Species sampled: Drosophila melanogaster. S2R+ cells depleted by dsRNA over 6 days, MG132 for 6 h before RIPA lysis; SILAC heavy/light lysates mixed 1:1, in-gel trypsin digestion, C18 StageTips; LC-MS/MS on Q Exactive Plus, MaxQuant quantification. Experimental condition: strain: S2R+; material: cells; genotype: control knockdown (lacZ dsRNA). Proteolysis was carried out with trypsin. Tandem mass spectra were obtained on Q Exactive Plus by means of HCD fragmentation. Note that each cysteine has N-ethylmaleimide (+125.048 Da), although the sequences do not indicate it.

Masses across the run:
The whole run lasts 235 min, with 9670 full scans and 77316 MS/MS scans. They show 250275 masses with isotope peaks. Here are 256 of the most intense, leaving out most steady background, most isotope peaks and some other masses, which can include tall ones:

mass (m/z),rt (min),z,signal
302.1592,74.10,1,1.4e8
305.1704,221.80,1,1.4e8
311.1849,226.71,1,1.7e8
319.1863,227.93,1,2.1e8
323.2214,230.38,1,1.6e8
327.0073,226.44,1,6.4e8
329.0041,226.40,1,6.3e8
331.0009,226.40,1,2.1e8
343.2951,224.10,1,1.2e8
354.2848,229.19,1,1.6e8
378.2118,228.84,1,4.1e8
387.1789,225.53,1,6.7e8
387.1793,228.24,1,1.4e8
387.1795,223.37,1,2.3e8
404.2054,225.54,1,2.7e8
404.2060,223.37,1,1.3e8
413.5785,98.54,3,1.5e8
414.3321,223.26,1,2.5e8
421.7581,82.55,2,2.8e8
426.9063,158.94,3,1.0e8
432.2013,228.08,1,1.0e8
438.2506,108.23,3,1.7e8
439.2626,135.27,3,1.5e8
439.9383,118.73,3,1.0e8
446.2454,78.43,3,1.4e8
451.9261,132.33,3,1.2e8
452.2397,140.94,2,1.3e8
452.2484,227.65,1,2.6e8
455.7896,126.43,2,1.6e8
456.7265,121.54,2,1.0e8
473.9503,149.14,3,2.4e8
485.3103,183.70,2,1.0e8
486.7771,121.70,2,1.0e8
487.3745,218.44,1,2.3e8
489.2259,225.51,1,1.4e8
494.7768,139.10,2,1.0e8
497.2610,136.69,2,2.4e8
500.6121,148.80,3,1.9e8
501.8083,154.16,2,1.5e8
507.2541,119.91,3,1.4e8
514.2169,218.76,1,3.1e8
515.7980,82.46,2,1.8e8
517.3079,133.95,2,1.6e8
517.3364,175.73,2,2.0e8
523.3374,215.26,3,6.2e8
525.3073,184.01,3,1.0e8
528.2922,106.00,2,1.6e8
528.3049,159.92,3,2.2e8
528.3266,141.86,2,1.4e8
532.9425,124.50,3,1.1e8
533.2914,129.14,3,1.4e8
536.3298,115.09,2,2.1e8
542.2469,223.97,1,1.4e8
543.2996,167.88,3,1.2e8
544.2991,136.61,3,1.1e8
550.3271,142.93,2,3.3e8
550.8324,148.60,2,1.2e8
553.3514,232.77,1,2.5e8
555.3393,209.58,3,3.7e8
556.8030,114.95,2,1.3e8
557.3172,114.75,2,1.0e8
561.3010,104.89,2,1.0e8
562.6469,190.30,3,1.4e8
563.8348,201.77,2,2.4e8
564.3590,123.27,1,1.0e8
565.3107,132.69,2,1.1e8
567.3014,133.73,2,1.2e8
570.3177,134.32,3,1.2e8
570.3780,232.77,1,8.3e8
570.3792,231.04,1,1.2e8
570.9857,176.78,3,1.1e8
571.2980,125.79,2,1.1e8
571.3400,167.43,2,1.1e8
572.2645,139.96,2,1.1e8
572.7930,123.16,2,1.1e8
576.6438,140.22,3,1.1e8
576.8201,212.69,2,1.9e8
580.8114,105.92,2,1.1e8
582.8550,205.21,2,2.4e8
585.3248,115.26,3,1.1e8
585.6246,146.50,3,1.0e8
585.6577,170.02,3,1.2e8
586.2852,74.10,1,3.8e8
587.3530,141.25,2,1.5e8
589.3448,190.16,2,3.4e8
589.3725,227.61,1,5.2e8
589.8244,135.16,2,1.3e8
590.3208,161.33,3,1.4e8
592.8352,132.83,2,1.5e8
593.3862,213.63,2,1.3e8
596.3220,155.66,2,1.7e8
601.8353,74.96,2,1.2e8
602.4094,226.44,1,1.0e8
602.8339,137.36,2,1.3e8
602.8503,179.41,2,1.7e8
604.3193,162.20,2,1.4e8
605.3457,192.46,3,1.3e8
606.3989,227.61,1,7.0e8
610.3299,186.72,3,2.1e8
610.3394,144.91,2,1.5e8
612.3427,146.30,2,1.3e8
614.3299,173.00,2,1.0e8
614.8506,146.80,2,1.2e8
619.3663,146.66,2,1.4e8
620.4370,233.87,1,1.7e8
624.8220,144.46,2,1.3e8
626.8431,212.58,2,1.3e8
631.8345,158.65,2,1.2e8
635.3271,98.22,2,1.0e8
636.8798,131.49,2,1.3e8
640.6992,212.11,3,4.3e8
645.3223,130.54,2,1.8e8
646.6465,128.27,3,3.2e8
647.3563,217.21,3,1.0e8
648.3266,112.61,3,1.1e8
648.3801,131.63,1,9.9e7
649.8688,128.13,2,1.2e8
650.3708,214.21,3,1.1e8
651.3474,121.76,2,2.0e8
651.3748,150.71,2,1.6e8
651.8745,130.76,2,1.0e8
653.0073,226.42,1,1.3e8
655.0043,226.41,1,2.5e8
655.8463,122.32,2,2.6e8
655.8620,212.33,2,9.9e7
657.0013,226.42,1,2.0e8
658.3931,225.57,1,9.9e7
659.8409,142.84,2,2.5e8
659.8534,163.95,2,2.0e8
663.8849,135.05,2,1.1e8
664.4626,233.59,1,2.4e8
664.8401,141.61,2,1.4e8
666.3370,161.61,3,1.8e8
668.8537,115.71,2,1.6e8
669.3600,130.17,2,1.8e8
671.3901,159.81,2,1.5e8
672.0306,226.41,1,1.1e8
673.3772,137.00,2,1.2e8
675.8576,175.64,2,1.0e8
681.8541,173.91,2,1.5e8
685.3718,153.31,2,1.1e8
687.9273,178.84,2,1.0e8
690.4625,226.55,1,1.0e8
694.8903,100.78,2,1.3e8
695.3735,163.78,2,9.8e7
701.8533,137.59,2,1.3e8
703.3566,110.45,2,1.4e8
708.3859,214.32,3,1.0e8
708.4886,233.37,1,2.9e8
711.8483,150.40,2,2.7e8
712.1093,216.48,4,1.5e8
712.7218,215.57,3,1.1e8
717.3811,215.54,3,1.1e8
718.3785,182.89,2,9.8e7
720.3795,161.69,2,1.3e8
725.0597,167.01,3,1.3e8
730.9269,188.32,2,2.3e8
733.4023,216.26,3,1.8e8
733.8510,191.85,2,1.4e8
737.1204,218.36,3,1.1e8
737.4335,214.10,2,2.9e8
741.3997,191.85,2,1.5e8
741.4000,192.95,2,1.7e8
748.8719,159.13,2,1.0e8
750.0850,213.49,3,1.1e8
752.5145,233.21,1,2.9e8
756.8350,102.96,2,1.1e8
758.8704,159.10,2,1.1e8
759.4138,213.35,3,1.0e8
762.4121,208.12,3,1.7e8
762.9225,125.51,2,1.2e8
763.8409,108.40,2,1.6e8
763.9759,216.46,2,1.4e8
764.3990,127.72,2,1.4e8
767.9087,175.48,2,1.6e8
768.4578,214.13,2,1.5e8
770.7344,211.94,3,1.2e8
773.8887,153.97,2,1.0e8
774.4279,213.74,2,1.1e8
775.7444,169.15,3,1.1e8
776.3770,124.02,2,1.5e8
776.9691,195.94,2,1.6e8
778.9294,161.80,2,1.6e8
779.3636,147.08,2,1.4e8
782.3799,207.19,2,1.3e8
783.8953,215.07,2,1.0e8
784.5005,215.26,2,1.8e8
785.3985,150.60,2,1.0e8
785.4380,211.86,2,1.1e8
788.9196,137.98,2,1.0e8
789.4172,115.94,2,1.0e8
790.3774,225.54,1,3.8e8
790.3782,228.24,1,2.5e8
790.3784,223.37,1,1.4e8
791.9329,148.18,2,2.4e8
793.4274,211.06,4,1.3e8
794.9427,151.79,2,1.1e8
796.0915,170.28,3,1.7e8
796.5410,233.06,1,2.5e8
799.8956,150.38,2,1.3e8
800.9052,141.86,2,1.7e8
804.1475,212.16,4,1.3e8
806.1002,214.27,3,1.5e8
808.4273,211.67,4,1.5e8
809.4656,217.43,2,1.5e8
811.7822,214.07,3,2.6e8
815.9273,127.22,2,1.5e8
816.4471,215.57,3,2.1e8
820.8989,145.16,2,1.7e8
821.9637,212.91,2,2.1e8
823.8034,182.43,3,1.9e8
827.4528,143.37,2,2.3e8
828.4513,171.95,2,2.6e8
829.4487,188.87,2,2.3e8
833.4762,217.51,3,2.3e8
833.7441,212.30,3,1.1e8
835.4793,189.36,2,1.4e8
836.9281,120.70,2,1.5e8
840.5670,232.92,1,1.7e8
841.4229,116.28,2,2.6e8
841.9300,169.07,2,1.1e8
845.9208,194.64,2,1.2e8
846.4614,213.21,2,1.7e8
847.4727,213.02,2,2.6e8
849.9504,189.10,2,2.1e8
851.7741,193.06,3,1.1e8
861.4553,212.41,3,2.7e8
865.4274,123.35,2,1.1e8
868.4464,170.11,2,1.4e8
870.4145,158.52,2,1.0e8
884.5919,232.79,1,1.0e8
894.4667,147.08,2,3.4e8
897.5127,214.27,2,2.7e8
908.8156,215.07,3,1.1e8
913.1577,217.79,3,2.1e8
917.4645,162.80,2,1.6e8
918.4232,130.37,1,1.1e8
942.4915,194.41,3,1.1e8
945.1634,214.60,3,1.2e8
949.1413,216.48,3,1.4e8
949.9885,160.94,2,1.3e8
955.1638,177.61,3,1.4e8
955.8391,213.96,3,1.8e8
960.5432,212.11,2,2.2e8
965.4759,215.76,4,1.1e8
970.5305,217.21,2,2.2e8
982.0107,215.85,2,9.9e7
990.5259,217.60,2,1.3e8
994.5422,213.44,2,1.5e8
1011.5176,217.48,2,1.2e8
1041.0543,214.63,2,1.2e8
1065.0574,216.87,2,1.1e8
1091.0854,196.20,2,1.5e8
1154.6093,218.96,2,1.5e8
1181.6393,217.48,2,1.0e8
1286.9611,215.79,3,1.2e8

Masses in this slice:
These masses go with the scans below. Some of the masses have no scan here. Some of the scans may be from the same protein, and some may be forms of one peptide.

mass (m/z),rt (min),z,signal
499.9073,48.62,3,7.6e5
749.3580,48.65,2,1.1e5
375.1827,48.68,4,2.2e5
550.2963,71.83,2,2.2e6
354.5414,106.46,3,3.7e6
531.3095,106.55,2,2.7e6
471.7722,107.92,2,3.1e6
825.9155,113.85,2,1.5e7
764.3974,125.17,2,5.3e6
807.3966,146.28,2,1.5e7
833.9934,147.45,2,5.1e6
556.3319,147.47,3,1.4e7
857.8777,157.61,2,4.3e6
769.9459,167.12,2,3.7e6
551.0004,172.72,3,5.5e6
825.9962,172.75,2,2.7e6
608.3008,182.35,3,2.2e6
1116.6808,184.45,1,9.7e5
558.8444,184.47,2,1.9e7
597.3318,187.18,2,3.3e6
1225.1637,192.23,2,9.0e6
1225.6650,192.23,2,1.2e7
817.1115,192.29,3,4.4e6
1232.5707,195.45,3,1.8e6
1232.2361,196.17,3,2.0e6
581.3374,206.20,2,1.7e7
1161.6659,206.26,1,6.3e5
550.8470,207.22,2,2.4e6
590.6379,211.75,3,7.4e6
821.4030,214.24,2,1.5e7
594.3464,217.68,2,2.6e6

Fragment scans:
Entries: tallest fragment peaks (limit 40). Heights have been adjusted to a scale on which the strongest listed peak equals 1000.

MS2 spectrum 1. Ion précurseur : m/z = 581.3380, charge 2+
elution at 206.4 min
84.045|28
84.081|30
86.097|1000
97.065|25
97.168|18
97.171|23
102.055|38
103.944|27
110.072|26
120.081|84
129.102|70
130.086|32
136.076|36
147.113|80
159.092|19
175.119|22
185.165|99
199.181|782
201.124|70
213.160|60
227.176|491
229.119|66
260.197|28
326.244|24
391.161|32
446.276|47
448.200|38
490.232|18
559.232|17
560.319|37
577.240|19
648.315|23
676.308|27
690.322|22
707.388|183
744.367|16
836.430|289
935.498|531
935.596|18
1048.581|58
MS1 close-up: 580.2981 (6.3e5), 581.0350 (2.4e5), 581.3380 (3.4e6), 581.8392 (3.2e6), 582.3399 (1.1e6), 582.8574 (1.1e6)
Matches: {"LLVEFNWLK": "99%"}
Fragment assignments: {"imm E-H2O": 84.045, "imm K-NH3": 84.081, "imm L/I": 86.097, "imm E": 102.055, "imm F": 120.081, "y1-H2O": 129.102, "y1-NH3": 130.086, "y1": 147.113, "imm W": 159.092, "internal LV-CO": 185.165, "a2": 199.181, "internal VE-CO": 201.124, "internal LV": 213.160, "b2": 227.176, "internal VE": 229.119, "y2": 260.197, "b3": 326.244, "internal EFN": 391.161, "y3": 446.276, "internal FNW": 448.200, "internal VEFN": 490.232, "y4": 560.319, "internal EFNW": 577.240, "y5": 707.388, "y6": 836.430, "y7": 935.498, "y8": 1048.581}

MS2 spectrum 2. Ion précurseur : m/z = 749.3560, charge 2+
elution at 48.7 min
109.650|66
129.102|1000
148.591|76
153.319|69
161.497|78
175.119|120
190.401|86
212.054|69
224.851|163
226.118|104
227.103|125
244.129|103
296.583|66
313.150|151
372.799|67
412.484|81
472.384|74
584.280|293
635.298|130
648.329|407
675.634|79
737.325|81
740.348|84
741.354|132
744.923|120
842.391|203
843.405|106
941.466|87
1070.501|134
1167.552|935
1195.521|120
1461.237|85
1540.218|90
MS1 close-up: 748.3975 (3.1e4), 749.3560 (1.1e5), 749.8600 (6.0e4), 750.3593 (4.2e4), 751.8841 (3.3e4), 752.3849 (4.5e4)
Matches: {"SDKPEVSEWHQR": "99%"}
Fragment assignments: {"y1": 175.119, "internal PE": 227.103, "internal DK": 244.129, "b3-H2O": 313.150, "y9 2+": 584.280, "y10 2+": 648.329, "prec-H2O 2+": 740.348, "y6": 842.391, "y7": 941.466, "y8": 1070.501, "y9": 1167.552}

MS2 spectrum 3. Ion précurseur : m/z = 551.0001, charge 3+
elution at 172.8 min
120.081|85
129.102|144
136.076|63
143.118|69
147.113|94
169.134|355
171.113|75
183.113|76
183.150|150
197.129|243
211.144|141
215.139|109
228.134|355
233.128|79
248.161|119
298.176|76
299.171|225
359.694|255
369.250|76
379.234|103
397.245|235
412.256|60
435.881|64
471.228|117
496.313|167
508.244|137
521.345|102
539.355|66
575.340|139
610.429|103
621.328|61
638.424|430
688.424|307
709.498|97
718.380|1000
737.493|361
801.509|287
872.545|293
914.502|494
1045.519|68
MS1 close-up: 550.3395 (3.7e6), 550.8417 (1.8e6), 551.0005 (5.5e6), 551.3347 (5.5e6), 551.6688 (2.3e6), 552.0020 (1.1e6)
Matches: {"KIPISVVPVPIMETK": "99%"}
Fragment assignments: {"y1-H2O": 129.102, "y1": 147.113, "internal VP-CO": 169.134, "internal IP-CO": 183.150, "internal VP": 197.129, "internal IP": 211.144, "y2": 248.161, "internal PIS": 298.176, "y6 2+": 359.694, "b7 2+": 369.250, "internal PISV": 397.245, "internal PIME": 471.228, "internal PISVV": 496.313, "y4": 508.244, "b5-H2O": 521.345, "b5": 539.355, "a6": 610.429, "y5": 621.328, "b6": 638.424, "a7": 709.498, "y6": 718.380, "b7": 737.493, "y8": 914.502}
Likely co-fragmented peptide: GAVAILTDIVK/2 at m/z 550.34, with b3 228.134, b4 299.171, b5 412.256, y5 575.340, y6 688.424, y7 801.509, y8 872.545

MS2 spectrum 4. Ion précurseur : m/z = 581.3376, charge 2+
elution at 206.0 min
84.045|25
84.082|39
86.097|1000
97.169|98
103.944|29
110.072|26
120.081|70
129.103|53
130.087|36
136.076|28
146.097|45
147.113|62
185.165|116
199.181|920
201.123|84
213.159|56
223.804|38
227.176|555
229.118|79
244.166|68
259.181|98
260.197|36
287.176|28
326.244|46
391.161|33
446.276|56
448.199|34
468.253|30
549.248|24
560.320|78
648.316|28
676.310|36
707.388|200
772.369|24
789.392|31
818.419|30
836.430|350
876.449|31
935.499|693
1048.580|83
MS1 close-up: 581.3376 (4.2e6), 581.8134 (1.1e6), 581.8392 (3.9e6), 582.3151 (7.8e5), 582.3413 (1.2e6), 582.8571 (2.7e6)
The same precursor as scan 1 and at about the same time. Shared peaks include that scan's y1, y2, y3, y4, y5, y6, y7 and y8.
Matches: {"LLVEFNWLK": "99%"}
Fragment assignments: {"imm E-H2O": 84.045, "imm K-NH3": 84.082, "imm L/I": 86.097, "imm F": 120.081, "y1-H2O": 129.103, "y1-NH3": 130.087, "y1": 147.113, "internal LV-CO": 185.165, "a2": 199.181, "internal VE-CO": 201.123, "internal LV": 213.159, "b2": 227.176, "internal VE": 229.118, "y2": 260.197, "b3": 326.244, "internal EFN": 391.161, "y3": 446.276, "internal FNW": 448.199, "y7 2+": 468.253, "y4": 560.320, "y5": 707.388, "y6-H2O": 818.419, "y6": 836.430, "y7": 935.499, "y8": 1048.580}

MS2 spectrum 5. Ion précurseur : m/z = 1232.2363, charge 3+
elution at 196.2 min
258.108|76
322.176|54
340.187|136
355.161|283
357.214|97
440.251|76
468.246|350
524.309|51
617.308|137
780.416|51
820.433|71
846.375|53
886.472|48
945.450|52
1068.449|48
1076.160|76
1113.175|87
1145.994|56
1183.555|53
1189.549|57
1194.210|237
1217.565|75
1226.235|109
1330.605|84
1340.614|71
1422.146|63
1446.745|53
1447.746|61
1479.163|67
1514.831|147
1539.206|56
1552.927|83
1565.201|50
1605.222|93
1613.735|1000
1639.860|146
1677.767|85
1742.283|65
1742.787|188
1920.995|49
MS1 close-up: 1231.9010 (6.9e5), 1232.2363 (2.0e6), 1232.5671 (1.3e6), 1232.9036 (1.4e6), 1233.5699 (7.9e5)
Matches: {"LPEQPTANYYLLRPYCNSDEQQVNDLCTR as its M+1 isotope": "90%"}
Fragment assignments: {"internal EQ": 258.108, "b3-H2O": 322.176, "b3": 340.187, "internal PEQ": 355.161, "a4": 440.251, "b4": 468.246, "y4": 617.308, "b13 2+": 780.416, "b14-NH3 2+": 820.433, "y6": 846.375, "y7": 945.450, "y17 2+": 1145.994, "y9-H2O": 1183.555, "y28 3+": 1194.210, "prec-NH3 3+": 1226.235, "y10": 1330.605, "y20 2+": 1340.614, "y21 2+": 1422.146, "y22 2+": 1479.163, "b25 2+": 1539.206, "y24 2+": 1565.201, "y25-NH3 2+": 1605.222, "y25 2+": 1613.735, "b14-NH3": 1639.860, "y26 2+": 1677.767, "y27 2+": 1742.283, "y27 2+ iso1": 1742.787}

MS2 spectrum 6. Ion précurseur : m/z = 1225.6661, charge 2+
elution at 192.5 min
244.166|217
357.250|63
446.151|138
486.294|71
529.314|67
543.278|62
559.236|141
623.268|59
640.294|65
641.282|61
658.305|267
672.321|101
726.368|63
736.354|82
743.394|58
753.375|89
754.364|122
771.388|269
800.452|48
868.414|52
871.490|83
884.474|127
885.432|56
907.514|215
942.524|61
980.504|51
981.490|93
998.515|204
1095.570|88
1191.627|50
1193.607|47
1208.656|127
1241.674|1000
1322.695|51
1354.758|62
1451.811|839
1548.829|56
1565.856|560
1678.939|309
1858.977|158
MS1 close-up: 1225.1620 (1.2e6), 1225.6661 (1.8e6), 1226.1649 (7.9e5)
Matches: {"VITNDDIINPIPTTAASNIELPK as its M+1 isotope": "99%"}
Fragment assignments: {"y2": 244.166, "y3": 357.250, "internal TNDD": 446.151, "y4": 486.294, "b5": 543.278, "b6-H2O": 640.294, "b6-NH3": 641.282, "b6": 658.305, "a7": 743.394, "b7-H2O": 753.375, "b7-NH3": 754.364, "b7": 771.388, "y7": 800.452, "y8": 871.490, "b8": 884.474, "y9": 942.524, "b9-H2O": 980.504, "b9-NH3": 981.490, "b9": 998.515, "b10": 1095.570, "b11-NH3": 1191.627, "b11": 1208.656, "y12": 1241.674, "y13": 1354.758, "y14": 1451.811, "y15-NH3": 1548.829, "y15": 1565.856, "y16": 1678.939}

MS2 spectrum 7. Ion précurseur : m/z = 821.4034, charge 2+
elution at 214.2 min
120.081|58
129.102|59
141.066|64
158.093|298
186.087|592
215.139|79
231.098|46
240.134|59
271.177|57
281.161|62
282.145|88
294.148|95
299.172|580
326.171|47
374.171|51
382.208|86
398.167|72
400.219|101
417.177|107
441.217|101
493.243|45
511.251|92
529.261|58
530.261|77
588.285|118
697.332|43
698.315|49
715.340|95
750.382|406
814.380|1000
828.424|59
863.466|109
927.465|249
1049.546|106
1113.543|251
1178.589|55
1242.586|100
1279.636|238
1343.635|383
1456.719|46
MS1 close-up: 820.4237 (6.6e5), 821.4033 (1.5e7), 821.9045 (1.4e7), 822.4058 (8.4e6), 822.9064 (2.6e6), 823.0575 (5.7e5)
Matches: {"NAITEWLPEFFM[Oxidation]K": "99%"}
Fragment assignments: {"imm F": 120.081, "y1-H2O": 129.102, "a2": 158.093, "b2": 186.087, "internal IT": 215.139, "internal TE": 231.098, "a3": 271.177, "b3-H2O": 281.161, "b3-NH3": 282.145, "y2": 294.148, "b3": 299.172, "internal PEF": 374.171, "b4-H2O": 382.208, "b4": 400.219, "internal TEW": 417.177, "y3": 441.217, "b5-H2O": 511.251, "b5": 529.261, "internal ITEW": 530.261, "y4": 588.285, "b6-H2O": 697.332, "b6-NH3": 698.315, "b6": 715.340, "y6-CH4SO": 750.382, "y6": 814.380, "b7": 828.424, "y7-CH4SO": 863.466, "y7": 927.465, "y8-CH4SO": 1049.546, "y8": 1113.543, "y9-CH4SO": 1178.589, "y9": 1242.586, "y10-CH4SO": 1279.636, "y10": 1343.635, "y11": 1456.719}

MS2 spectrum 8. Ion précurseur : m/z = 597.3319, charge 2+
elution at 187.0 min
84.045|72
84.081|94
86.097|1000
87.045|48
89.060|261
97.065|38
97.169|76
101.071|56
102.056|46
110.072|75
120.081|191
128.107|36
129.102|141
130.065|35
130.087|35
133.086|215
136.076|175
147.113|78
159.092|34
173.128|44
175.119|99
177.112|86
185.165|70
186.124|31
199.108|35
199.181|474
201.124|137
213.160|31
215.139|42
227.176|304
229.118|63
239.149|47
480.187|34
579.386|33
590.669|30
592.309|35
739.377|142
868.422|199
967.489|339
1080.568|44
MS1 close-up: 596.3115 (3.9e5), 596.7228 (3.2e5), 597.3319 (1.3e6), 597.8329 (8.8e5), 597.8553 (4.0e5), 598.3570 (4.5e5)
Relative to scan 1, this peptide measures about 31.99 Da heavier. Shared peaks include scan 1's b2 and y1. Moved by the same mass: scan 1's y4 to 592.309, y5 to 739.377, y6 to 868.422, y7 to 967.489, y8 to 1080.568.
Matches: {"LLVEFNW[Dioxidation]LK": "85%"}
Fragment assignments: {"imm E-H2O": 84.045, "imm K-NH3": 84.081, "imm L/I": 86.097, "imm E": 102.056, "imm F": 120.081, "y1-H2O": 129.102, "y1-NH3": 130.087, "y1": 147.113, "imm W": 159.092, "internal LV-CO": 185.165, "a2": 199.181, "internal VE-CO": 201.124, "internal LV": 213.160, "b2": 227.176, "internal VE": 229.118, "internal FNW[Dioxidation]": 480.187, "y4": 592.309, "y5": 739.377, "y6": 868.422, "y7": 967.489, "y8": 1080.568}

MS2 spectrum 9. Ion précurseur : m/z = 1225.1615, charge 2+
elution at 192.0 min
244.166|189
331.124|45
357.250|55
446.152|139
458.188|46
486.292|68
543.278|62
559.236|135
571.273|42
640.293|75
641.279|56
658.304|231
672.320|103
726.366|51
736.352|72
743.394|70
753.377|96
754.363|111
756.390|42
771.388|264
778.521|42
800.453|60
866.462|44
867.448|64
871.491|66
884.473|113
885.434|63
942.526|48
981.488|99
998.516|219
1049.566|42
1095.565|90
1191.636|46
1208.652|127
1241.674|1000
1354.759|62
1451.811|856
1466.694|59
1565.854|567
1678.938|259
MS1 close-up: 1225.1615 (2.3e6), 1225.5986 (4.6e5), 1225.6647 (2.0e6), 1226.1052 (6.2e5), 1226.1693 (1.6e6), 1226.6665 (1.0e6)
Matches: {"VITNDDIINPIPTTAASNIELPK": "99%"}
Fragment assignments: {"y2": 244.166, "internal TND": 331.124, "y3": 357.250, "internal TNDD": 446.152, "internal NDDI": 458.188, "y4": 486.292, "b5": 543.278, "b6-H2O": 640.293, "b6-NH3": 641.279, "b6": 658.304, "a7": 743.394, "b7-H2O": 753.377, "b7-NH3": 754.363, "b7": 771.388, "y7": 800.453, "b8-H2O": 866.462, "b8-NH3": 867.448, "y8": 871.491, "b8": 884.473, "y9": 942.526, "b9-NH3": 981.488, "b9": 998.516, "b10": 1095.565, "b11-NH3": 1191.636, "b11": 1208.652, "y12": 1241.674, "y13": 1354.759, "y14": 1451.811, "y15": 1565.854, "y16": 1678.938}

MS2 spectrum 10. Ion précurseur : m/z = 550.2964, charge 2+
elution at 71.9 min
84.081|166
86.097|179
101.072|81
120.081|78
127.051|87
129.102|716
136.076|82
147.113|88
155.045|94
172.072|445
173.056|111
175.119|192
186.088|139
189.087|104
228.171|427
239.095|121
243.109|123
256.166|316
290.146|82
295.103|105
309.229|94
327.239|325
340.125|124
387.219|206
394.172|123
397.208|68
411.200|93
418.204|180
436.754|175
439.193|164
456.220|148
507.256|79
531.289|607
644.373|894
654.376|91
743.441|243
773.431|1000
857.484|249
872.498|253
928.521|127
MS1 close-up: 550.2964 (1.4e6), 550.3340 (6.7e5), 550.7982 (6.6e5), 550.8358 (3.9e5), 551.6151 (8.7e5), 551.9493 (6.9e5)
Matches: {"GNANVILQDR": "99%"}
Fragment assignments: {"imm L/I": 86.097, "imm Q": 101.072, "b2-NH3": 155.045, "b2": 172.072, "y1": 175.119, "internal NA": 186.088, "b3": 243.109, "y2": 290.146, "b4-NH3": 340.125, "y3": 418.204, "b5-NH3": 439.193, "b5": 456.220, "y4": 531.289, "y5": 644.373, "y6": 743.441, "y7": 857.484, "y8": 928.521}

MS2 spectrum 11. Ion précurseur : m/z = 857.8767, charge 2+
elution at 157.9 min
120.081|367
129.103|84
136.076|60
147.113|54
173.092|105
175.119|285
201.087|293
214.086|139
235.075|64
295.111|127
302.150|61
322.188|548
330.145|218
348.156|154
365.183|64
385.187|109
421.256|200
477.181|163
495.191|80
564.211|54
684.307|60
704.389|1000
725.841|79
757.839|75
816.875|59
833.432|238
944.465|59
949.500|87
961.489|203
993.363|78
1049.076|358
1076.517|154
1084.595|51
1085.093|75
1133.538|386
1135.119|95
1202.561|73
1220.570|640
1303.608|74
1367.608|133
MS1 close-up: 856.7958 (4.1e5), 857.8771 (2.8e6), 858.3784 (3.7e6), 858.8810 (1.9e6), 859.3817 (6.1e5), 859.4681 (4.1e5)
Matches: {"EAFM[Oxidation]SGDQEPWVFR": "99%"}
Fragment assignments: {"imm F": 120.081, "a2": 173.092, "y1": 175.119, "b2": 201.087, "internal M[Oxidation]S": 235.075, "internal FM[Oxidation]": 295.111, "y2": 322.188, "b3-H2O": 330.145, "b3": 348.156, "y3": 421.256, "b4-H2O": 477.181, "b4": 495.191, "b5-H2O": 564.211, "y11 2+": 684.307, "y5": 704.389, "y12-CH4SO 2+": 725.841, "y12 2+": 757.839, "y6": 833.432, "y7-NH3": 944.465, "y7": 961.489, "b9-H2O": 993.363, "y8": 1076.517, "y9": 1133.538, "y10-H2O": 1202.561, "y10": 1220.570, "y11-CH4SO": 1303.608, "y11": 1367.608}

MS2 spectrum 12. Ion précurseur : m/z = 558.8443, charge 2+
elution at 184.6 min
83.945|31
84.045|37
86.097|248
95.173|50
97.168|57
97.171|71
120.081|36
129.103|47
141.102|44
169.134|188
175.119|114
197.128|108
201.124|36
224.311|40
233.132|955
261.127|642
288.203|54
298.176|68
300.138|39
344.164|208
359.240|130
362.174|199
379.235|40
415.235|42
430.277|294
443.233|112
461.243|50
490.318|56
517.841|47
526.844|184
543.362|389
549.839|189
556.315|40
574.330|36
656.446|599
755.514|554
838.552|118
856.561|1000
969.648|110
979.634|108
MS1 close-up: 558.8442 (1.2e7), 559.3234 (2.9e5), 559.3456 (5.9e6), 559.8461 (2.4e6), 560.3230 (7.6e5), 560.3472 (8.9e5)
Matches: {"M[Oxidation]LTVLLAALR": "99%"}
Fragment assignments: {"imm L/I": 86.097, "y1": 175.119, "b2-CH4SO": 197.128, "internal TV": 201.124, "a2": 233.132, "b2": 261.127, "y2": 288.203, "b3-CH4SO": 298.176, "b3-H2O": 344.164, "y3": 359.240, "b3": 362.174, "y4": 430.277, "b4-H2O": 443.233, "b4": 461.243, "prec-CH4SO 2+": 526.844, "y5": 543.362, "prec-H2O 2+": 549.839, "b5-H2O": 556.315, "b5": 574.330, "y6": 656.446, "y7": 755.514, "y8-H2O": 838.552, "y8": 856.561, "y9": 969.648}

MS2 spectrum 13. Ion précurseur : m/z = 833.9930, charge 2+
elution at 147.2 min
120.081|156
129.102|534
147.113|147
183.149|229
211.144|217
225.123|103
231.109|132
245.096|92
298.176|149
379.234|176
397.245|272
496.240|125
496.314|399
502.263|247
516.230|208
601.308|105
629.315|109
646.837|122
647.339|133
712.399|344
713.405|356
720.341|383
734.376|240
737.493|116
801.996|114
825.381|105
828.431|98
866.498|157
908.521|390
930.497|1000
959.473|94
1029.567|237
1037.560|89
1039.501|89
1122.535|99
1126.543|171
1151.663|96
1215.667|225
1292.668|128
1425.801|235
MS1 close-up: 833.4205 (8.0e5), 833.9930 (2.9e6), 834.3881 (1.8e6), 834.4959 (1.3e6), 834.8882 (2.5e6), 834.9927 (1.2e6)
Against scan 3, this peptide measures about 15.99 Da heavier. Recurring here: scan 3's b7 and y1. Shifted by that mass: scan 3's y6 to 734.376, y8 to 930.497.
Matches: {"KIPISVVPVPIM[Oxidation]ETK": "90%"}
Fragment assignments: {"y1-H2O": 129.102, "y1": 147.113, "internal PIS": 298.176, "internal PISV": 397.245, "internal PISVV": 496.314, "y13 2+": 713.405, "y6": 734.376, "b7": 737.493, "prec-CH4SO 2+": 801.996, "y8-CH4SO": 866.498, "y8": 930.497, "y9": 1029.567, "y11-CH4SO": 1151.663, "y11": 1215.667, "y13": 1425.801}

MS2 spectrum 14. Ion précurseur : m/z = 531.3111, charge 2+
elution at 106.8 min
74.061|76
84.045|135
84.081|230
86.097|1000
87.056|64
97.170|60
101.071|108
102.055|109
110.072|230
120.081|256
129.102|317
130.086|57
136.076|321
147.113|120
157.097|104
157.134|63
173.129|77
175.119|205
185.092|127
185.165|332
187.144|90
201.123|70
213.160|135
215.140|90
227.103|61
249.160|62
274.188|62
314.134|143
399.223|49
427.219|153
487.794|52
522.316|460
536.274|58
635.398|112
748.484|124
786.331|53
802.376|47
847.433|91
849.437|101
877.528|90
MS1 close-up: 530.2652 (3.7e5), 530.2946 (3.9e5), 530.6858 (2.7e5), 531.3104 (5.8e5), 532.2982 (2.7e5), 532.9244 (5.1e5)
Matches: {"SPELIPHLR": "99%"}
Fragment assignments: {"imm E-H2O": 84.045, "imm L/I": 86.097, "imm E": 102.055, "imm H": 110.072, "a2": 157.097, "y1": 175.119, "b2": 185.092, "internal PE": 227.103, "b3": 314.134, "a4": 399.223, "b4": 427.219, "y8 2+": 487.794, "y4": 522.316, "y5": 635.398, "y6": 748.484, "y7": 877.528}

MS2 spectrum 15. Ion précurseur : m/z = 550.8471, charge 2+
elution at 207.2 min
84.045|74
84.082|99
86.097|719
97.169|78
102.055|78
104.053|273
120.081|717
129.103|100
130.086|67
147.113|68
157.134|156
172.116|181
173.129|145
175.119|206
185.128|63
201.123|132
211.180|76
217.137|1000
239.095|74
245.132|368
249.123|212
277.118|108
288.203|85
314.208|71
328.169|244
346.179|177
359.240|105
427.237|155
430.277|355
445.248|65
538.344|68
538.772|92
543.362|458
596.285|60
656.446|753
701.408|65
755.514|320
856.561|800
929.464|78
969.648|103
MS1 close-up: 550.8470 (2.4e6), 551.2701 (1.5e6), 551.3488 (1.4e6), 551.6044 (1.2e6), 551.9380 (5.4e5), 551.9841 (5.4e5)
Against scan 12, this peptide measures about 15.99 Da lighter. Shared peaks include that scan's y2, y3, y4, y5, y6, y7, y8 and y9. Shifted by that mass: that scan's b2 to 245.132, b3 to 346.179, b4 to 445.248.
Matches: {"MLTVLLAALR": "99%"}
Fragment assignments: {"imm L/I": 86.097, "imm M": 104.053, "internal LA-CO": 157.134, "internal TV-CO": 173.129, "y1": 175.119, "internal LA": 185.128, "internal TV": 201.123, "a2": 217.137, "b2": 245.132, "y2": 288.203, "internal LTV": 314.208, "b3-H2O": 328.169, "b3": 346.179, "y3": 359.240, "b4-H2O": 427.237, "y4": 430.277, "b4": 445.248, "y5": 543.362, "y6": 656.446, "y7": 755.514, "y8": 856.561, "y9": 969.648}

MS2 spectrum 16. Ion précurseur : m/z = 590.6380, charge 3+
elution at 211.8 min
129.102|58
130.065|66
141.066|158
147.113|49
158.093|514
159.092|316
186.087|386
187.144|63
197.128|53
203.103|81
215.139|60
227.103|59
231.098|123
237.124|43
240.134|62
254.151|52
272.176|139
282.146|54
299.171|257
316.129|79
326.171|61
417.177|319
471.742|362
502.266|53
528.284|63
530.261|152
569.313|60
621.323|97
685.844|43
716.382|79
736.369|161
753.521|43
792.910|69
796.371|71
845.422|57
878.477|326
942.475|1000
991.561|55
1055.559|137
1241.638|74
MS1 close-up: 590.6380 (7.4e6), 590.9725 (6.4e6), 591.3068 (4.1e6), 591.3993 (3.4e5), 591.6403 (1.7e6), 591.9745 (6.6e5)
Compared with scan 7, the neutral mass is about 128.10 Da heavier. Shared peaks include scan 7's b2 and b3. Moved by the same mass: scan 7's y3 to 569.313 (y4 here), y4 to 716.382 (y5 here), y6 to 942.475 (y7 here), y7 to 1055.559 (y8 here), y8 to 1241.638 (y9 here).
Matches: {"NAITEWLPEFFM[Oxidation]KK": "99%"}
Fragment assignments: {"y1-H2O": 129.102, "y1": 147.113, "a2": 158.093, "imm W": 159.092, "b2": 186.087, "internal IT-CO": 187.144, "internal IT-H2O": 197.128, "internal TE-CO": 203.103, "internal IT": 215.139, "internal PE": 227.103, "internal TE": 231.098, "b3-NH3": 282.146, "b3": 299.171, "internal EW": 316.129, "internal TEW": 417.177, "y7 2+": 471.742, "y8 2+": 528.284, "internal ITEW": 530.261, "y4": 569.313, "y9 2+": 621.323, "y10 2+": 685.844, "y5": 716.382, "y11 2+": 736.369, "y12 2+": 792.910, "internal PEFFM[Oxidation]K": 796.371, "y6": 845.422, "y7-CH4SO": 878.477, "y7": 942.475, "y8-CH4SO": 991.561, "y8": 1055.559, "y9": 1241.638}

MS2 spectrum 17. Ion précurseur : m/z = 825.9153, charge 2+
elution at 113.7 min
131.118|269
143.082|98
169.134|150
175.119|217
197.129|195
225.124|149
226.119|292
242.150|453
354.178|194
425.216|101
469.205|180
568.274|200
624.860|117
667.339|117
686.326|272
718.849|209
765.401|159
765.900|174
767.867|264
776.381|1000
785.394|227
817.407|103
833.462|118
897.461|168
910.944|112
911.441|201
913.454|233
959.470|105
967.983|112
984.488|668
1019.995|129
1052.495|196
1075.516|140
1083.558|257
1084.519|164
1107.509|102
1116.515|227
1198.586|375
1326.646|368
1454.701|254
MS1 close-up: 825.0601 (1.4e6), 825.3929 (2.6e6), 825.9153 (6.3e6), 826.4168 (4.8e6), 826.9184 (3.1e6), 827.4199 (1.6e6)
Matches: {"VPQQDVAQVNFYSR": "99%"}
Fragment assignments: {"a2": 169.134, "y1": 175.119, "b2": 197.129, "internal PQ": 226.119, "internal PQQ": 354.178, "y3": 425.216, "internal PQQD": 469.205, "b5": 568.274, "b6": 667.339, "y5": 686.326, "y12-H2O 2+": 718.849, "y13-NH3 2+": 767.867, "y13 2+": 776.381, "y6": 785.394, "prec-NH3 2+": 817.407, "y7": 913.454, "y8": 984.488, "y9": 1083.558, "y10": 1198.586, "y11": 1326.646, "y12": 1454.701}

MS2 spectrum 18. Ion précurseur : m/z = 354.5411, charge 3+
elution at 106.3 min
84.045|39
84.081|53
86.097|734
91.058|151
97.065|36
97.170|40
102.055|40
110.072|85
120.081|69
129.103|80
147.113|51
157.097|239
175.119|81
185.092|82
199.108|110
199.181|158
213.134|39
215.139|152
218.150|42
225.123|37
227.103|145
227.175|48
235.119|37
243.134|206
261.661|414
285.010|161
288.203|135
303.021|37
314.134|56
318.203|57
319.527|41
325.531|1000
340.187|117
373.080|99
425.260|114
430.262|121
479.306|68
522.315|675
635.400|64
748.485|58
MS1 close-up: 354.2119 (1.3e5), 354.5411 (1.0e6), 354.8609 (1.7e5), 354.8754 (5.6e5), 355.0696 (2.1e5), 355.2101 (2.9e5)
Same neutral mass as scan 14, in a different charge state and at about the same time. Recurring here: scan 14's b2, b3, y1, y4, y5 and y6.
Matches: {"SPELIPHLR": "99%"}
Fragment assignments: {"imm E-H2O": 84.045, "imm L/I": 86.097, "imm E": 102.055, "imm H": 110.072, "a2": 157.097, "y1": 175.119, "b2": 185.092, "internal PE-CO": 199.108, "internal LI-CO": 199.181, "y3 2+": 213.134, "internal EL-CO": 215.139, "internal EL-H2O": 225.123, "internal PE": 227.103, "internal LI": 227.175, "internal PH": 235.119, "internal EL": 243.134, "y4 2+": 261.661, "y2": 288.203, "b3": 314.134, "y5 2+": 318.203, "y8 3+": 325.531, "internal PEL": 340.187, "y3": 425.260, "y7-H2O 2+": 430.262, "y4": 522.315, "y5": 635.400, "y6": 748.485}

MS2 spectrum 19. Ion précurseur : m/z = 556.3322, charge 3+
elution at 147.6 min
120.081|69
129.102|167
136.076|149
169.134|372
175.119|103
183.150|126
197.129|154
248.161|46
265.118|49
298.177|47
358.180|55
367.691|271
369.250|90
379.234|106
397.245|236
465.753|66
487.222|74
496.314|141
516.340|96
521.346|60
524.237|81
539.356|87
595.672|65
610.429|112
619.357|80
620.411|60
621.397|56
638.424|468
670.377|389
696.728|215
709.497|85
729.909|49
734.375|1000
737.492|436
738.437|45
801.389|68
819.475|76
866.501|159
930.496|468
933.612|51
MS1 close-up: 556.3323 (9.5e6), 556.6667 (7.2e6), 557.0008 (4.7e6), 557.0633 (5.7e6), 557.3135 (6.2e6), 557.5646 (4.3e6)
The same neutral mass as scan 13, in a different charge state and at about the same time. Shared peaks include scan 13's b7, y6 and y8.
Matches: {"KIPISVVPVPIM[Oxidation]ETK": "90%"}
Fragment assignments: {"y1-H2O": 129.102, "internal VP-CO": 169.134, "internal VP": 197.129, "y2": 248.161, "internal PIS": 298.177, "internal PIM[Oxidation]": 358.180, "y6 2+": 367.691, "b7 2+": 369.250, "internal PISV": 397.245, "y8 2+": 465.753, "internal PIM[Oxidation]E": 487.222, "internal PISVV": 496.314, "b5-H2O": 521.346, "y4": 524.237, "b5": 539.356, "a6": 610.429, "b6-H2O": 620.411, "b6-NH3": 621.397, "b6": 638.424, "y6-CH4SO": 670.377, "a7": 709.497, "y6": 734.375, "b7": 737.492, "y8-CH4SO": 866.501, "y8": 930.496, "b9": 933.612}

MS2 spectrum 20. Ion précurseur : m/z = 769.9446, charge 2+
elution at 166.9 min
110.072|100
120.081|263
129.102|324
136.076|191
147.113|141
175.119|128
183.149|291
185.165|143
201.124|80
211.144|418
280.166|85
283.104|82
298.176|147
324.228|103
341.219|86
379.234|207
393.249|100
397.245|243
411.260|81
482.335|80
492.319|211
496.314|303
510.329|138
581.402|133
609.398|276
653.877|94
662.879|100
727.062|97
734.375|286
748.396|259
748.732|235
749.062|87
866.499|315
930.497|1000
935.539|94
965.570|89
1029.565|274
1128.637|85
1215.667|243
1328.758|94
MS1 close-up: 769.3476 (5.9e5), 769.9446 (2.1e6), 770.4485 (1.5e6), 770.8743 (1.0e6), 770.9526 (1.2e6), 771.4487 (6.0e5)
Relative to scan 13, the neutral mass is about 128.10 Da lighter. Recurring here: that scan's y1, y6, y8, y9 and y11. Moved by the same mass: that scan's b7 to 609.398 (b6 here).
Matches: {"IPISVVPVPIM[Oxidation]ETK": "99%"}
Fragment assignments: {"y1-H2O": 129.102, "y1": 147.113, "a2": 183.149, "internal IS": 201.124, "b2": 211.144, "internal PIS-H2O": 280.166, "internal PIS": 298.176, "b3": 324.228, "b4-H2O": 393.249, "internal PISV": 397.245, "b4": 411.260, "a5": 482.335, "b5-H2O": 492.319, "internal PISVV": 496.314, "b5": 510.329, "a6": 581.402, "b6": 609.398, "y6": 734.375, "y8-CH4SO": 866.499, "y8": 930.497, "y9-CH4SO": 965.570, "y9": 1029.565, "y10": 1128.637, "y11": 1215.667, "y12": 1328.758}

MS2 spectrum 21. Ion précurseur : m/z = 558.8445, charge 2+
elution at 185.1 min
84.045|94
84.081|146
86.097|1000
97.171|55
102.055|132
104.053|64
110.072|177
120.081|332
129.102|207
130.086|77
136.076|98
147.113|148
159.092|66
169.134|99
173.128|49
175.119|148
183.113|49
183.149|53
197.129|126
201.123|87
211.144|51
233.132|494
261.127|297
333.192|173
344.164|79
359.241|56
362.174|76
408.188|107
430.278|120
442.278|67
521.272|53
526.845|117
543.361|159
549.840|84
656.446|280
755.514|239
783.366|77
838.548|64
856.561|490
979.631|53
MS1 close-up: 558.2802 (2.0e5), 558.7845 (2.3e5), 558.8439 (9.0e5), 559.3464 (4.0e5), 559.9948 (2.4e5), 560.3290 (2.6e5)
Same precursor as scan 12 and at about the same time. Shared peaks include scan 12's b3, y1, y3, y4, y5, y6, y7 and y8.
Matches: {"M[Oxidation]LTVLLAALR": "99%"}
Fragment assignments: {"imm L/I": 86.097, "imm M": 104.053, "internal TV-CO": 173.128, "y1": 175.119, "internal TV-H2O": 183.113, "b2-CH4SO": 197.129, "internal TV": 201.123, "a2": 233.132, "b2": 261.127, "b3-H2O": 344.164, "y3": 359.241, "b3": 362.174, "y4": 430.278, "prec-CH4SO 2+": 526.845, "y5": 543.361, "prec-H2O 2+": 549.840, "y6": 656.446, "y7": 755.514, "y8-H2O": 838.548, "y8": 856.561}

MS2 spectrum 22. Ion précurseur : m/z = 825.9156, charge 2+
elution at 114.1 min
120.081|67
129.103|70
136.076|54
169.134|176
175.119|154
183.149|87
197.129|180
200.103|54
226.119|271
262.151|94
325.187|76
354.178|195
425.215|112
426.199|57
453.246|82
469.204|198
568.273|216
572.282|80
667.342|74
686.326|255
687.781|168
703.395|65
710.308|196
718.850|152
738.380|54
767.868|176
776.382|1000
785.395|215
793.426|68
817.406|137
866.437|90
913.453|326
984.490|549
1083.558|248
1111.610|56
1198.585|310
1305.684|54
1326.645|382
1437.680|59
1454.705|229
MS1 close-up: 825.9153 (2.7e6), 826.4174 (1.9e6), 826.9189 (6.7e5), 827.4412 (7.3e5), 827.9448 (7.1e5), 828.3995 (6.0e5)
Same precursor as scan 17 and at about the same time. The peaks in common include scan 17's y6, y7, y8, y9, y10, y11, y12 and y13 2+.
Matches: {"VPQQDVAQVNFYSR": "99%"}
Fragment assignments: {"imm F": 120.081, "imm Y": 136.076, "a2": 169.134, "y1": 175.119, "b2": 197.129, "internal AQ": 200.103, "internal PQ": 226.119, "y2": 262.151, "b3": 325.187, "internal PQQ": 354.178, "y3": 425.215, "b4": 453.246, "internal PQQD": 469.204, "b5": 568.273, "y4": 572.282, "b6": 667.342, "y5": 686.326, "y12-H2O 2+": 718.850, "b7": 738.380, "y13-NH3 2+": 767.868, "y13 2+": 776.382, "y6": 785.395, "prec-NH3 2+": 817.406, "b8": 866.437, "y7": 913.453, "y8": 984.490, "y9": 1083.558, "y10": 1198.585, "y11": 1326.645, "y12-NH3": 1437.680, "y12": 1454.705}

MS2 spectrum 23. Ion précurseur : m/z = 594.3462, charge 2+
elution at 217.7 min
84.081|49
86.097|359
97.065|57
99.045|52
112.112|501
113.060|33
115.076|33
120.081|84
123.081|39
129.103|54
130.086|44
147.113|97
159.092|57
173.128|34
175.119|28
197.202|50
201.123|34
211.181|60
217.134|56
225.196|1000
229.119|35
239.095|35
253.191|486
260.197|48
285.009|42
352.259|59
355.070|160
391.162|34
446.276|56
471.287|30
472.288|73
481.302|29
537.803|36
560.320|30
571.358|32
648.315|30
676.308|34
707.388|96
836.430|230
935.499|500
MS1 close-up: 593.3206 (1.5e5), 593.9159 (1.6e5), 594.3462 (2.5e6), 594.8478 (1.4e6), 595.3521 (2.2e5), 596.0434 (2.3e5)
Against scan 1, the neutral mass is about 26.02 Da heavier. Recurring here: scan 1's y1, y2, y3, y4, y5, y6 and y7. Moved by the same mass: that scan's b2 to 253.191, b3 to 352.259.
Matches: {"[Delta:H(2)C(2)]-LLVEFNWLK": "70%"}
Fragment assignments: {"imm K-NH3": 84.081, "imm L/I": 86.097, "a1": 112.112, "imm F": 120.081, "y1-H2O": 129.103, "y1-NH3": 130.086, "y1": 147.113, "imm W": 159.092, "internal VE-CO": 201.123, "a2": 225.196, "internal VE": 229.119, "b2": 253.191, "y2": 260.197, "b3": 352.259, "internal EFN": 391.162, "y3": 446.276, "b4": 481.302, "y4": 560.320, "y5": 707.388, "y6": 836.430, "y7": 935.499}

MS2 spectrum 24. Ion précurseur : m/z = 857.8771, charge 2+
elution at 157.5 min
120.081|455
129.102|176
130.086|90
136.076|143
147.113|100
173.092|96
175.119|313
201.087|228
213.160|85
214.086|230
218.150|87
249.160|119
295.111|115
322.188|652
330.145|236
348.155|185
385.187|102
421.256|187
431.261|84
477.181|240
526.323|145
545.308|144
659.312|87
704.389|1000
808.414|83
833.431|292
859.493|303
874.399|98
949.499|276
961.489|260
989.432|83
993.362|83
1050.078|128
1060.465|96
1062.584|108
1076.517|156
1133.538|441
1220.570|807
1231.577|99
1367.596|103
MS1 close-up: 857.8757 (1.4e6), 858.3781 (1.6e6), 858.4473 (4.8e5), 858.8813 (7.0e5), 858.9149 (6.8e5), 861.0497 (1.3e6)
The same precursor as scan 11 and at about the same time. The peaks in common include scan 11's y3, y5, y6, y7, y8, y9, y10 and y11.
Matches: {"EAFM[Oxidation]SGDQEPWVFR": "99%"}
Fragment assignments: {"imm F": 120.081, "a2": 173.092, "y1": 175.119, "b2": 201.087, "internal FM[Oxidation]": 295.111, "y2": 322.188, "b3-H2O": 330.145, "b3": 348.155, "y3": 421.256, "b4-H2O": 477.181, "y5": 704.389, "y6": 833.431, "y7": 961.489, "b9-H2O": 993.362, "y8": 1076.517, "y9": 1133.538, "y10": 1220.570, "y11": 1367.596}

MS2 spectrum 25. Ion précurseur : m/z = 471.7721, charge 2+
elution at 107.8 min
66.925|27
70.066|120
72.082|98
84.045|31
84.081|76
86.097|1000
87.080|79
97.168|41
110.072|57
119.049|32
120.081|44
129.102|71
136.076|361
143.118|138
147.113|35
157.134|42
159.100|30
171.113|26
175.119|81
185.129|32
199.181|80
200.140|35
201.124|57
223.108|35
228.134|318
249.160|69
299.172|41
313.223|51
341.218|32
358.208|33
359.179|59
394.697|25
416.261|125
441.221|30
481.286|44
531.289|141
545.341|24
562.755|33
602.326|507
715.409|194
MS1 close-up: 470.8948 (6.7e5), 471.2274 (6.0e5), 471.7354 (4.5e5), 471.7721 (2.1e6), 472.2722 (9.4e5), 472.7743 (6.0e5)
Matches: {"GGLIADLQR": "99%"}
Fragment assignments: {"imm Q-NH3": 84.045, "imm L/I": 86.097, "internal GL-CO": 143.118, "internal IA-CO": 157.134, "internal GL": 171.113, "y1": 175.119, "internal IA": 185.129, "a3": 200.140, "b3": 228.134, "a4": 313.223, "b4": 341.218, "y6 2+": 358.208, "y3": 416.261, "y4": 531.289, "y5": 602.326, "y6": 715.409}

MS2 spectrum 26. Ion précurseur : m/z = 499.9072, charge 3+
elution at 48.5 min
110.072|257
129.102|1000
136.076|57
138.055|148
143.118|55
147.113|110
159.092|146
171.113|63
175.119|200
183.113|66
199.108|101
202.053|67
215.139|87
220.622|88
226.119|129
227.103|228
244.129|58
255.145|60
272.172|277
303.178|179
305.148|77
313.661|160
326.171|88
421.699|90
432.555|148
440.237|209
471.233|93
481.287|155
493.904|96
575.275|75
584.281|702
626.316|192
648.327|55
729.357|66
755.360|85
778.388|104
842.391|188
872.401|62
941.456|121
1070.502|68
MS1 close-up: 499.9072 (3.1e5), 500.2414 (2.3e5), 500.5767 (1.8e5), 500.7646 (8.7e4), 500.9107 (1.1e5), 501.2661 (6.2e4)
Same neutral mass as scan 2, in a different charge state and at about the same time. The peaks in common include that scan's y1, y6, y7, y8, y9 2+ and y10 2+.
Matches: {"SDKPEVSEWHQR": "99%"}
Fragment assignments: {"imm H": 110.072, "imm W": 159.092, "y1": 175.119, "internal PE-CO": 199.108, "y3 2+": 220.622, "internal PE": 227.103, "internal DK": 244.129, "y2": 303.178, "y4-NH3 2+": 305.148, "y4 2+": 313.661, "internal PEV": 326.171, "y6 2+": 421.699, "y10 3+": 432.555, "y3": 440.237, "y7 2+": 471.233, "prec-H2O 3+": 493.904, "y9-H2O 2+": 575.275, "y9 2+": 584.281, "y4": 626.316, "y10 2+": 648.327, "y5": 755.360, "y6": 842.391, "b8": 872.401, "y7": 941.456, "y8": 1070.502}

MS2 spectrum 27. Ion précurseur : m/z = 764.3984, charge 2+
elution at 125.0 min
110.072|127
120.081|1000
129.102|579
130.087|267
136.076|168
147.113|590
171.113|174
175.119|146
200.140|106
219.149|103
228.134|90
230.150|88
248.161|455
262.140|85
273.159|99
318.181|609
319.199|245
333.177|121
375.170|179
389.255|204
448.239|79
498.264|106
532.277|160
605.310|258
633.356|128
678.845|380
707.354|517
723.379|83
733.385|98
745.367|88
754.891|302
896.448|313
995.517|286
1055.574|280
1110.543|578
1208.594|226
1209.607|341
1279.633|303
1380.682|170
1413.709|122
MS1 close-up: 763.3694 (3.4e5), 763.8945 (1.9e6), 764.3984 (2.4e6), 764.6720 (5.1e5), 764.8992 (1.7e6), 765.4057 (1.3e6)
Matches: {"IGFVDVYREEATK as its M+1 isotope": "99%"}
Fragment assignments: {"imm F": 120.081, "y1-H2O": 129.102, "y1-NH3": 130.087, "imm Y": 136.076, "y1": 147.113, "b2": 171.113, "y2-H2O": 230.150, "y2": 248.161, "b3": 318.181, "y3": 319.199, "y4": 448.239, "y8 2+": 498.264, "b5": 532.277, "y10 2+": 605.310, "y11 2+": 678.845, "y12 2+": 707.354, "y6": 733.385, "prec-H2O 2+": 754.891, "y7": 896.448, "y8": 995.517, "y9": 1110.543, "b10": 1208.594, "y10": 1209.607, "b11": 1279.633, "b12": 1380.682, "y12": 1413.709}

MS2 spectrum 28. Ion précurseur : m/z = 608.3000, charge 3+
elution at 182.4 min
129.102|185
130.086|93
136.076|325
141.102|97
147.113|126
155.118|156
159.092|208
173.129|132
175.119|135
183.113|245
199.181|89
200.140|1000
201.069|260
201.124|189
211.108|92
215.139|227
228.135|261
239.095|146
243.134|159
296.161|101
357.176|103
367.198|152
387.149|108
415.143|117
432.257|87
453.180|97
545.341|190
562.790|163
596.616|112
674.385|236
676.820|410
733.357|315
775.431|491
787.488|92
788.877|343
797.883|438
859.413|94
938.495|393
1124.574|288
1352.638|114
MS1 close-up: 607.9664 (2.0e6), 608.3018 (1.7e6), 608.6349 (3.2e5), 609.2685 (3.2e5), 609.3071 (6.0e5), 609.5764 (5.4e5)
Matches: {"NLELCWYTELREK as its M+1 isotope": "99%"}
Fragment assignments: {"y1-H2O": 129.102, "y1-NH3": 130.086, "imm Y": 136.076, "y1": 147.113, "imm W": 159.092, "a2": 200.140, "b2-NH3": 211.108, "internal LE-CO": 215.139, "b2": 228.135, "internal LE": 243.134, "b3": 357.176, "internal CW-CO": 387.149, "internal CW": 415.143, "y3": 432.257, "y4": 545.341, "y8 2+": 562.790, "y5": 674.385, "y9 2+": 676.820, "y10 2+": 733.357, "y6": 775.431, "y11-H2O 2+": 788.877, "y11 2+": 797.883, "y7": 938.495, "y8": 1124.574, "y9": 1352.638}

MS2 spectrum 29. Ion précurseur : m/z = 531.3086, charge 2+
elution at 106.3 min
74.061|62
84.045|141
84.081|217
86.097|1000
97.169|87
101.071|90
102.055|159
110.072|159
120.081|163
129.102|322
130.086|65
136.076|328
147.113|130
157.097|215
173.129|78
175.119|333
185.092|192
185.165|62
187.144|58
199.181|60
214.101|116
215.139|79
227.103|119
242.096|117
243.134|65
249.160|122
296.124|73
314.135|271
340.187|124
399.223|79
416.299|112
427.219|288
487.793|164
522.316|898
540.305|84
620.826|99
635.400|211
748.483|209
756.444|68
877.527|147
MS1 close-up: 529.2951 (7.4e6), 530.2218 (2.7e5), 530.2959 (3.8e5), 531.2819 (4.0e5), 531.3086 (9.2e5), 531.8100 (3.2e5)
The same neutral mass as scan 18, at another charge and at about the same time. Recurring here: that scan's b2, b3, y1, y4, y5 and y6.
Matches: {"SPELIPHLR": "99%"}
Fragment assignments: {"imm E-H2O": 84.045, "imm L/I": 86.097, "imm E": 102.055, "imm H": 110.072, "a2": 157.097, "y1": 175.119, "b2": 185.092, "internal EL-CO": 215.139, "internal PE": 227.103, "internal EL": 243.134, "b3-H2O": 296.124, "b3": 314.135, "internal PEL": 340.187, "a4": 399.223, "b4": 427.219, "y8 2+": 487.793, "y4": 522.316, "b5": 540.305, "y5": 635.400, "y6": 748.483, "y7": 877.527}

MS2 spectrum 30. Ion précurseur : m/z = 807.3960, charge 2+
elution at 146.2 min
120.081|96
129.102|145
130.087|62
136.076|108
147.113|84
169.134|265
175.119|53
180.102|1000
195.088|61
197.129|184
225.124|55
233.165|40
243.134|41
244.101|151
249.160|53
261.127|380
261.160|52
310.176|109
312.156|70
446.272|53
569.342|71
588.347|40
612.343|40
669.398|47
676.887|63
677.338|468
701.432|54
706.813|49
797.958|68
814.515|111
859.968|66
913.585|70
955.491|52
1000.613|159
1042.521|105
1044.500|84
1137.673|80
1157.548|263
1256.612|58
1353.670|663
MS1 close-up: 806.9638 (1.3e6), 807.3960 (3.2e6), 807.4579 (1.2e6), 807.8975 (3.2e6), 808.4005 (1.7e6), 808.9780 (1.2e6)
Matches: {"LM[Oxidation]PVDSGNDLFVYK": "99%"}
Fragment assignments: {"imm F": 120.081, "y1-H2O": 129.102, "y1-NH3": 130.087, "imm Y": 136.076, "y1": 147.113, "b2-CH4SO": 197.129, "internal LF-CO": 233.165, "b2": 261.127, "internal LF": 261.160, "y2": 310.176, "internal PVD": 312.156, "y5": 669.398, "y12 2+": 677.338, "y8": 955.491, "y9": 1042.521, "y10": 1157.548, "y11": 1256.612, "y12": 1353.670}

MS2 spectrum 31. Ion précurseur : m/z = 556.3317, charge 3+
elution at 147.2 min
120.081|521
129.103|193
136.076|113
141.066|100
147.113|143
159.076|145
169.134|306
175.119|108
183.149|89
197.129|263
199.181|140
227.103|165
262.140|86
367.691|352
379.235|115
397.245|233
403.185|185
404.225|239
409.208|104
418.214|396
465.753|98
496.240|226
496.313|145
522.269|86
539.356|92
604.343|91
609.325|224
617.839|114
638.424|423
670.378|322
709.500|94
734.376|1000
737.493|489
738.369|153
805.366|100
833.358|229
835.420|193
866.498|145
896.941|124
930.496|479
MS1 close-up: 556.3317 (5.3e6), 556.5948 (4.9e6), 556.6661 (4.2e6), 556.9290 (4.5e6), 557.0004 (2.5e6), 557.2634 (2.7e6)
The same precursor as scan 19 and at about the same time. Recurring here: scan 19's b5, b6, b7, y6, y6 2+, y8 and y8 2+.
Matches: {"KIPISVVPVPIM[Oxidation]ETK": "90%"}
Fragment assignments: {"y1-H2O": 129.103, "y1": 147.113, "y6 2+": 367.691, "internal PISV": 397.245, "y8 2+": 465.753, "internal PISVV": 496.313, "b5": 539.356, "b6": 638.424, "y6-CH4SO": 670.378, "a7": 709.500, "y6": 734.376, "b7": 737.493, "y8-CH4SO": 866.498, "y8": 930.496}
Likely co-fragmented peptide: GEFAHSGFPEISFDK/3 at m/z 556.59, with y2 262.140, y3 409.208, y4 496.240, y5 609.325, y6 738.369, b8 833.358, y7 835.420

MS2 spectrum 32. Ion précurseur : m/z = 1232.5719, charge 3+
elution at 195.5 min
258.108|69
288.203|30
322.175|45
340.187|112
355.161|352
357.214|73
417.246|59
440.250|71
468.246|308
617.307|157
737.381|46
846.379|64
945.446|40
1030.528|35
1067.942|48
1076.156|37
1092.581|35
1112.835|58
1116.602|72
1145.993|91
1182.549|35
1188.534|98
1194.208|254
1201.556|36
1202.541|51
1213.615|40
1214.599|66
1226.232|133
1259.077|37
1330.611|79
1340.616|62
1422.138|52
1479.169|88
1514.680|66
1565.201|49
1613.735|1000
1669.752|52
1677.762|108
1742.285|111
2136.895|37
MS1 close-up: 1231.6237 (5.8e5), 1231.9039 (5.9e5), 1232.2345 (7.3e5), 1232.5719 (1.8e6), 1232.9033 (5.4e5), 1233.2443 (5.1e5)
Matches: {"LPEQPTANYYLLRPYCNSDEQQVNDLCTR as its M+2 isotope": "99%"}
Fragment assignments: {"internal EQ": 258.108, "b3-H2O": 322.175, "b3": 340.187, "internal PEQ": 355.161, "a4": 440.250, "b4": 468.246, "y4": 617.307, "b7": 737.381, "y6": 846.379, "y7": 945.446, "y16 2+": 1067.942, "y17 2+": 1145.993, "b19 2+": 1182.549, "y28 3+": 1194.208, "y9": 1201.556, "y18 2+": 1202.541, "prec-NH3 3+": 1226.232, "y19 2+": 1259.077, "y10": 1330.611, "y20 2+": 1340.616, "y21 2+": 1422.138, "y22 2+": 1479.169, "y23 2+": 1514.680, "y24 2+": 1565.201, "y25 2+": 1613.735, "y26 2+": 1677.762, "y27 2+": 1742.285}

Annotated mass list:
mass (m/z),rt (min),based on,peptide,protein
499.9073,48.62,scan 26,SDKPEVSEWHQR,Oga
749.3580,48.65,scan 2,SDKPEVSEWHQR,Oga
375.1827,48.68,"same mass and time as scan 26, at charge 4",SDKPEVSEWHQR,Oga
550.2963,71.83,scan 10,GNANVILQDR,Oga
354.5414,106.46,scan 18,SPELIPHLR,Oga
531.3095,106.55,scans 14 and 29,SPELIPHLR,Oga
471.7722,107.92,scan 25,GGLIADLQR,Oga
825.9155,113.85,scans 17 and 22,VPQQDVAQVNFYSR,Oga
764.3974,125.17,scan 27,IGFVDVYREEATK as its M+1 isotope,Oga
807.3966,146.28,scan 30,LM[Oxidation]PVDSGNDLFVYK,Oga
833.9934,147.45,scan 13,KIPISVVPVPIM[Oxidation]ETK,Oga
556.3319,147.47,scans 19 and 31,KIPISVVPVPIM[Oxidation]ETK,Oga
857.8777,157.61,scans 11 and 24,EAFM[Oxidation]SGDQEPWVFR,Oga
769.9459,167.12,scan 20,IPISVVPVPIM[Oxidation]ETK,Oga
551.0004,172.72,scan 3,KIPISVVPVPIMETK,Oga
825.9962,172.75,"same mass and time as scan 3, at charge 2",KIPISVVPVPIMETK,Oga
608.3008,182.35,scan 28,NLELCWYTELREK as its M+1 isotope,Oga
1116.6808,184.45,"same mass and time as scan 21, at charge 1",M[Oxidation]LTVLLAALR,Oga
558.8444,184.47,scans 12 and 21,M[Oxidation]LTVLLAALR,Oga
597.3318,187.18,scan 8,LLVEFNW[Dioxidation]LK,Oga
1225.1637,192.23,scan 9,VITNDDIINPIPTTAASNIELPK,Oga
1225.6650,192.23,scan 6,VITNDDIINPIPTTAASNIELPK as its M+1 isotope,Oga
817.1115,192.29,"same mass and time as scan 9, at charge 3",VITNDDIINPIPTTAASNIELPK,Oga
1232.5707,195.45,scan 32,LPEQPTANYYLLRPYCNSDEQQVNDLCTR as its M+2 isotope,Oga
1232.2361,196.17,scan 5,LPEQPTANYYLLRPYCNSDEQQVNDLCTR as its M+1 isotope,Oga
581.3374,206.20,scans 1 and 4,LLVEFNWLK,Oga
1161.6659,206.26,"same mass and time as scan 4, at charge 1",LLVEFNWLK,Oga
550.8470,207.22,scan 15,MLTVLLAALR,Oga
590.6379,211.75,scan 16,NAITEWLPEFFM[Oxidation]KK,Oga
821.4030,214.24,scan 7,NAITEWLPEFFM[Oxidation]K,Oga
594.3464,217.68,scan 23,[Delta:H(2)C(2)]-LLVEFNWLK (uncertain),"Oga, if the peptide is right"

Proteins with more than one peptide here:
- Scans 1, 2, 3, 4, 5, 6, 7, 8, 9, 10, 11, 12, 13, 14, 15, 16, 17, 18, 19, 20, 21, 22, 24, 25, 26, 27, 28, 29, 30, 31 and 32: 17 peptides of protein O-GlcNAcase (Oga, Q9VDC9). These scans cover residues 257-265, 333-346, 430-467, 634-652, 663-674, 751-816, 885-897, 965-974 and 985-1011 of its 1019 residues. Scan 23 may belong here too.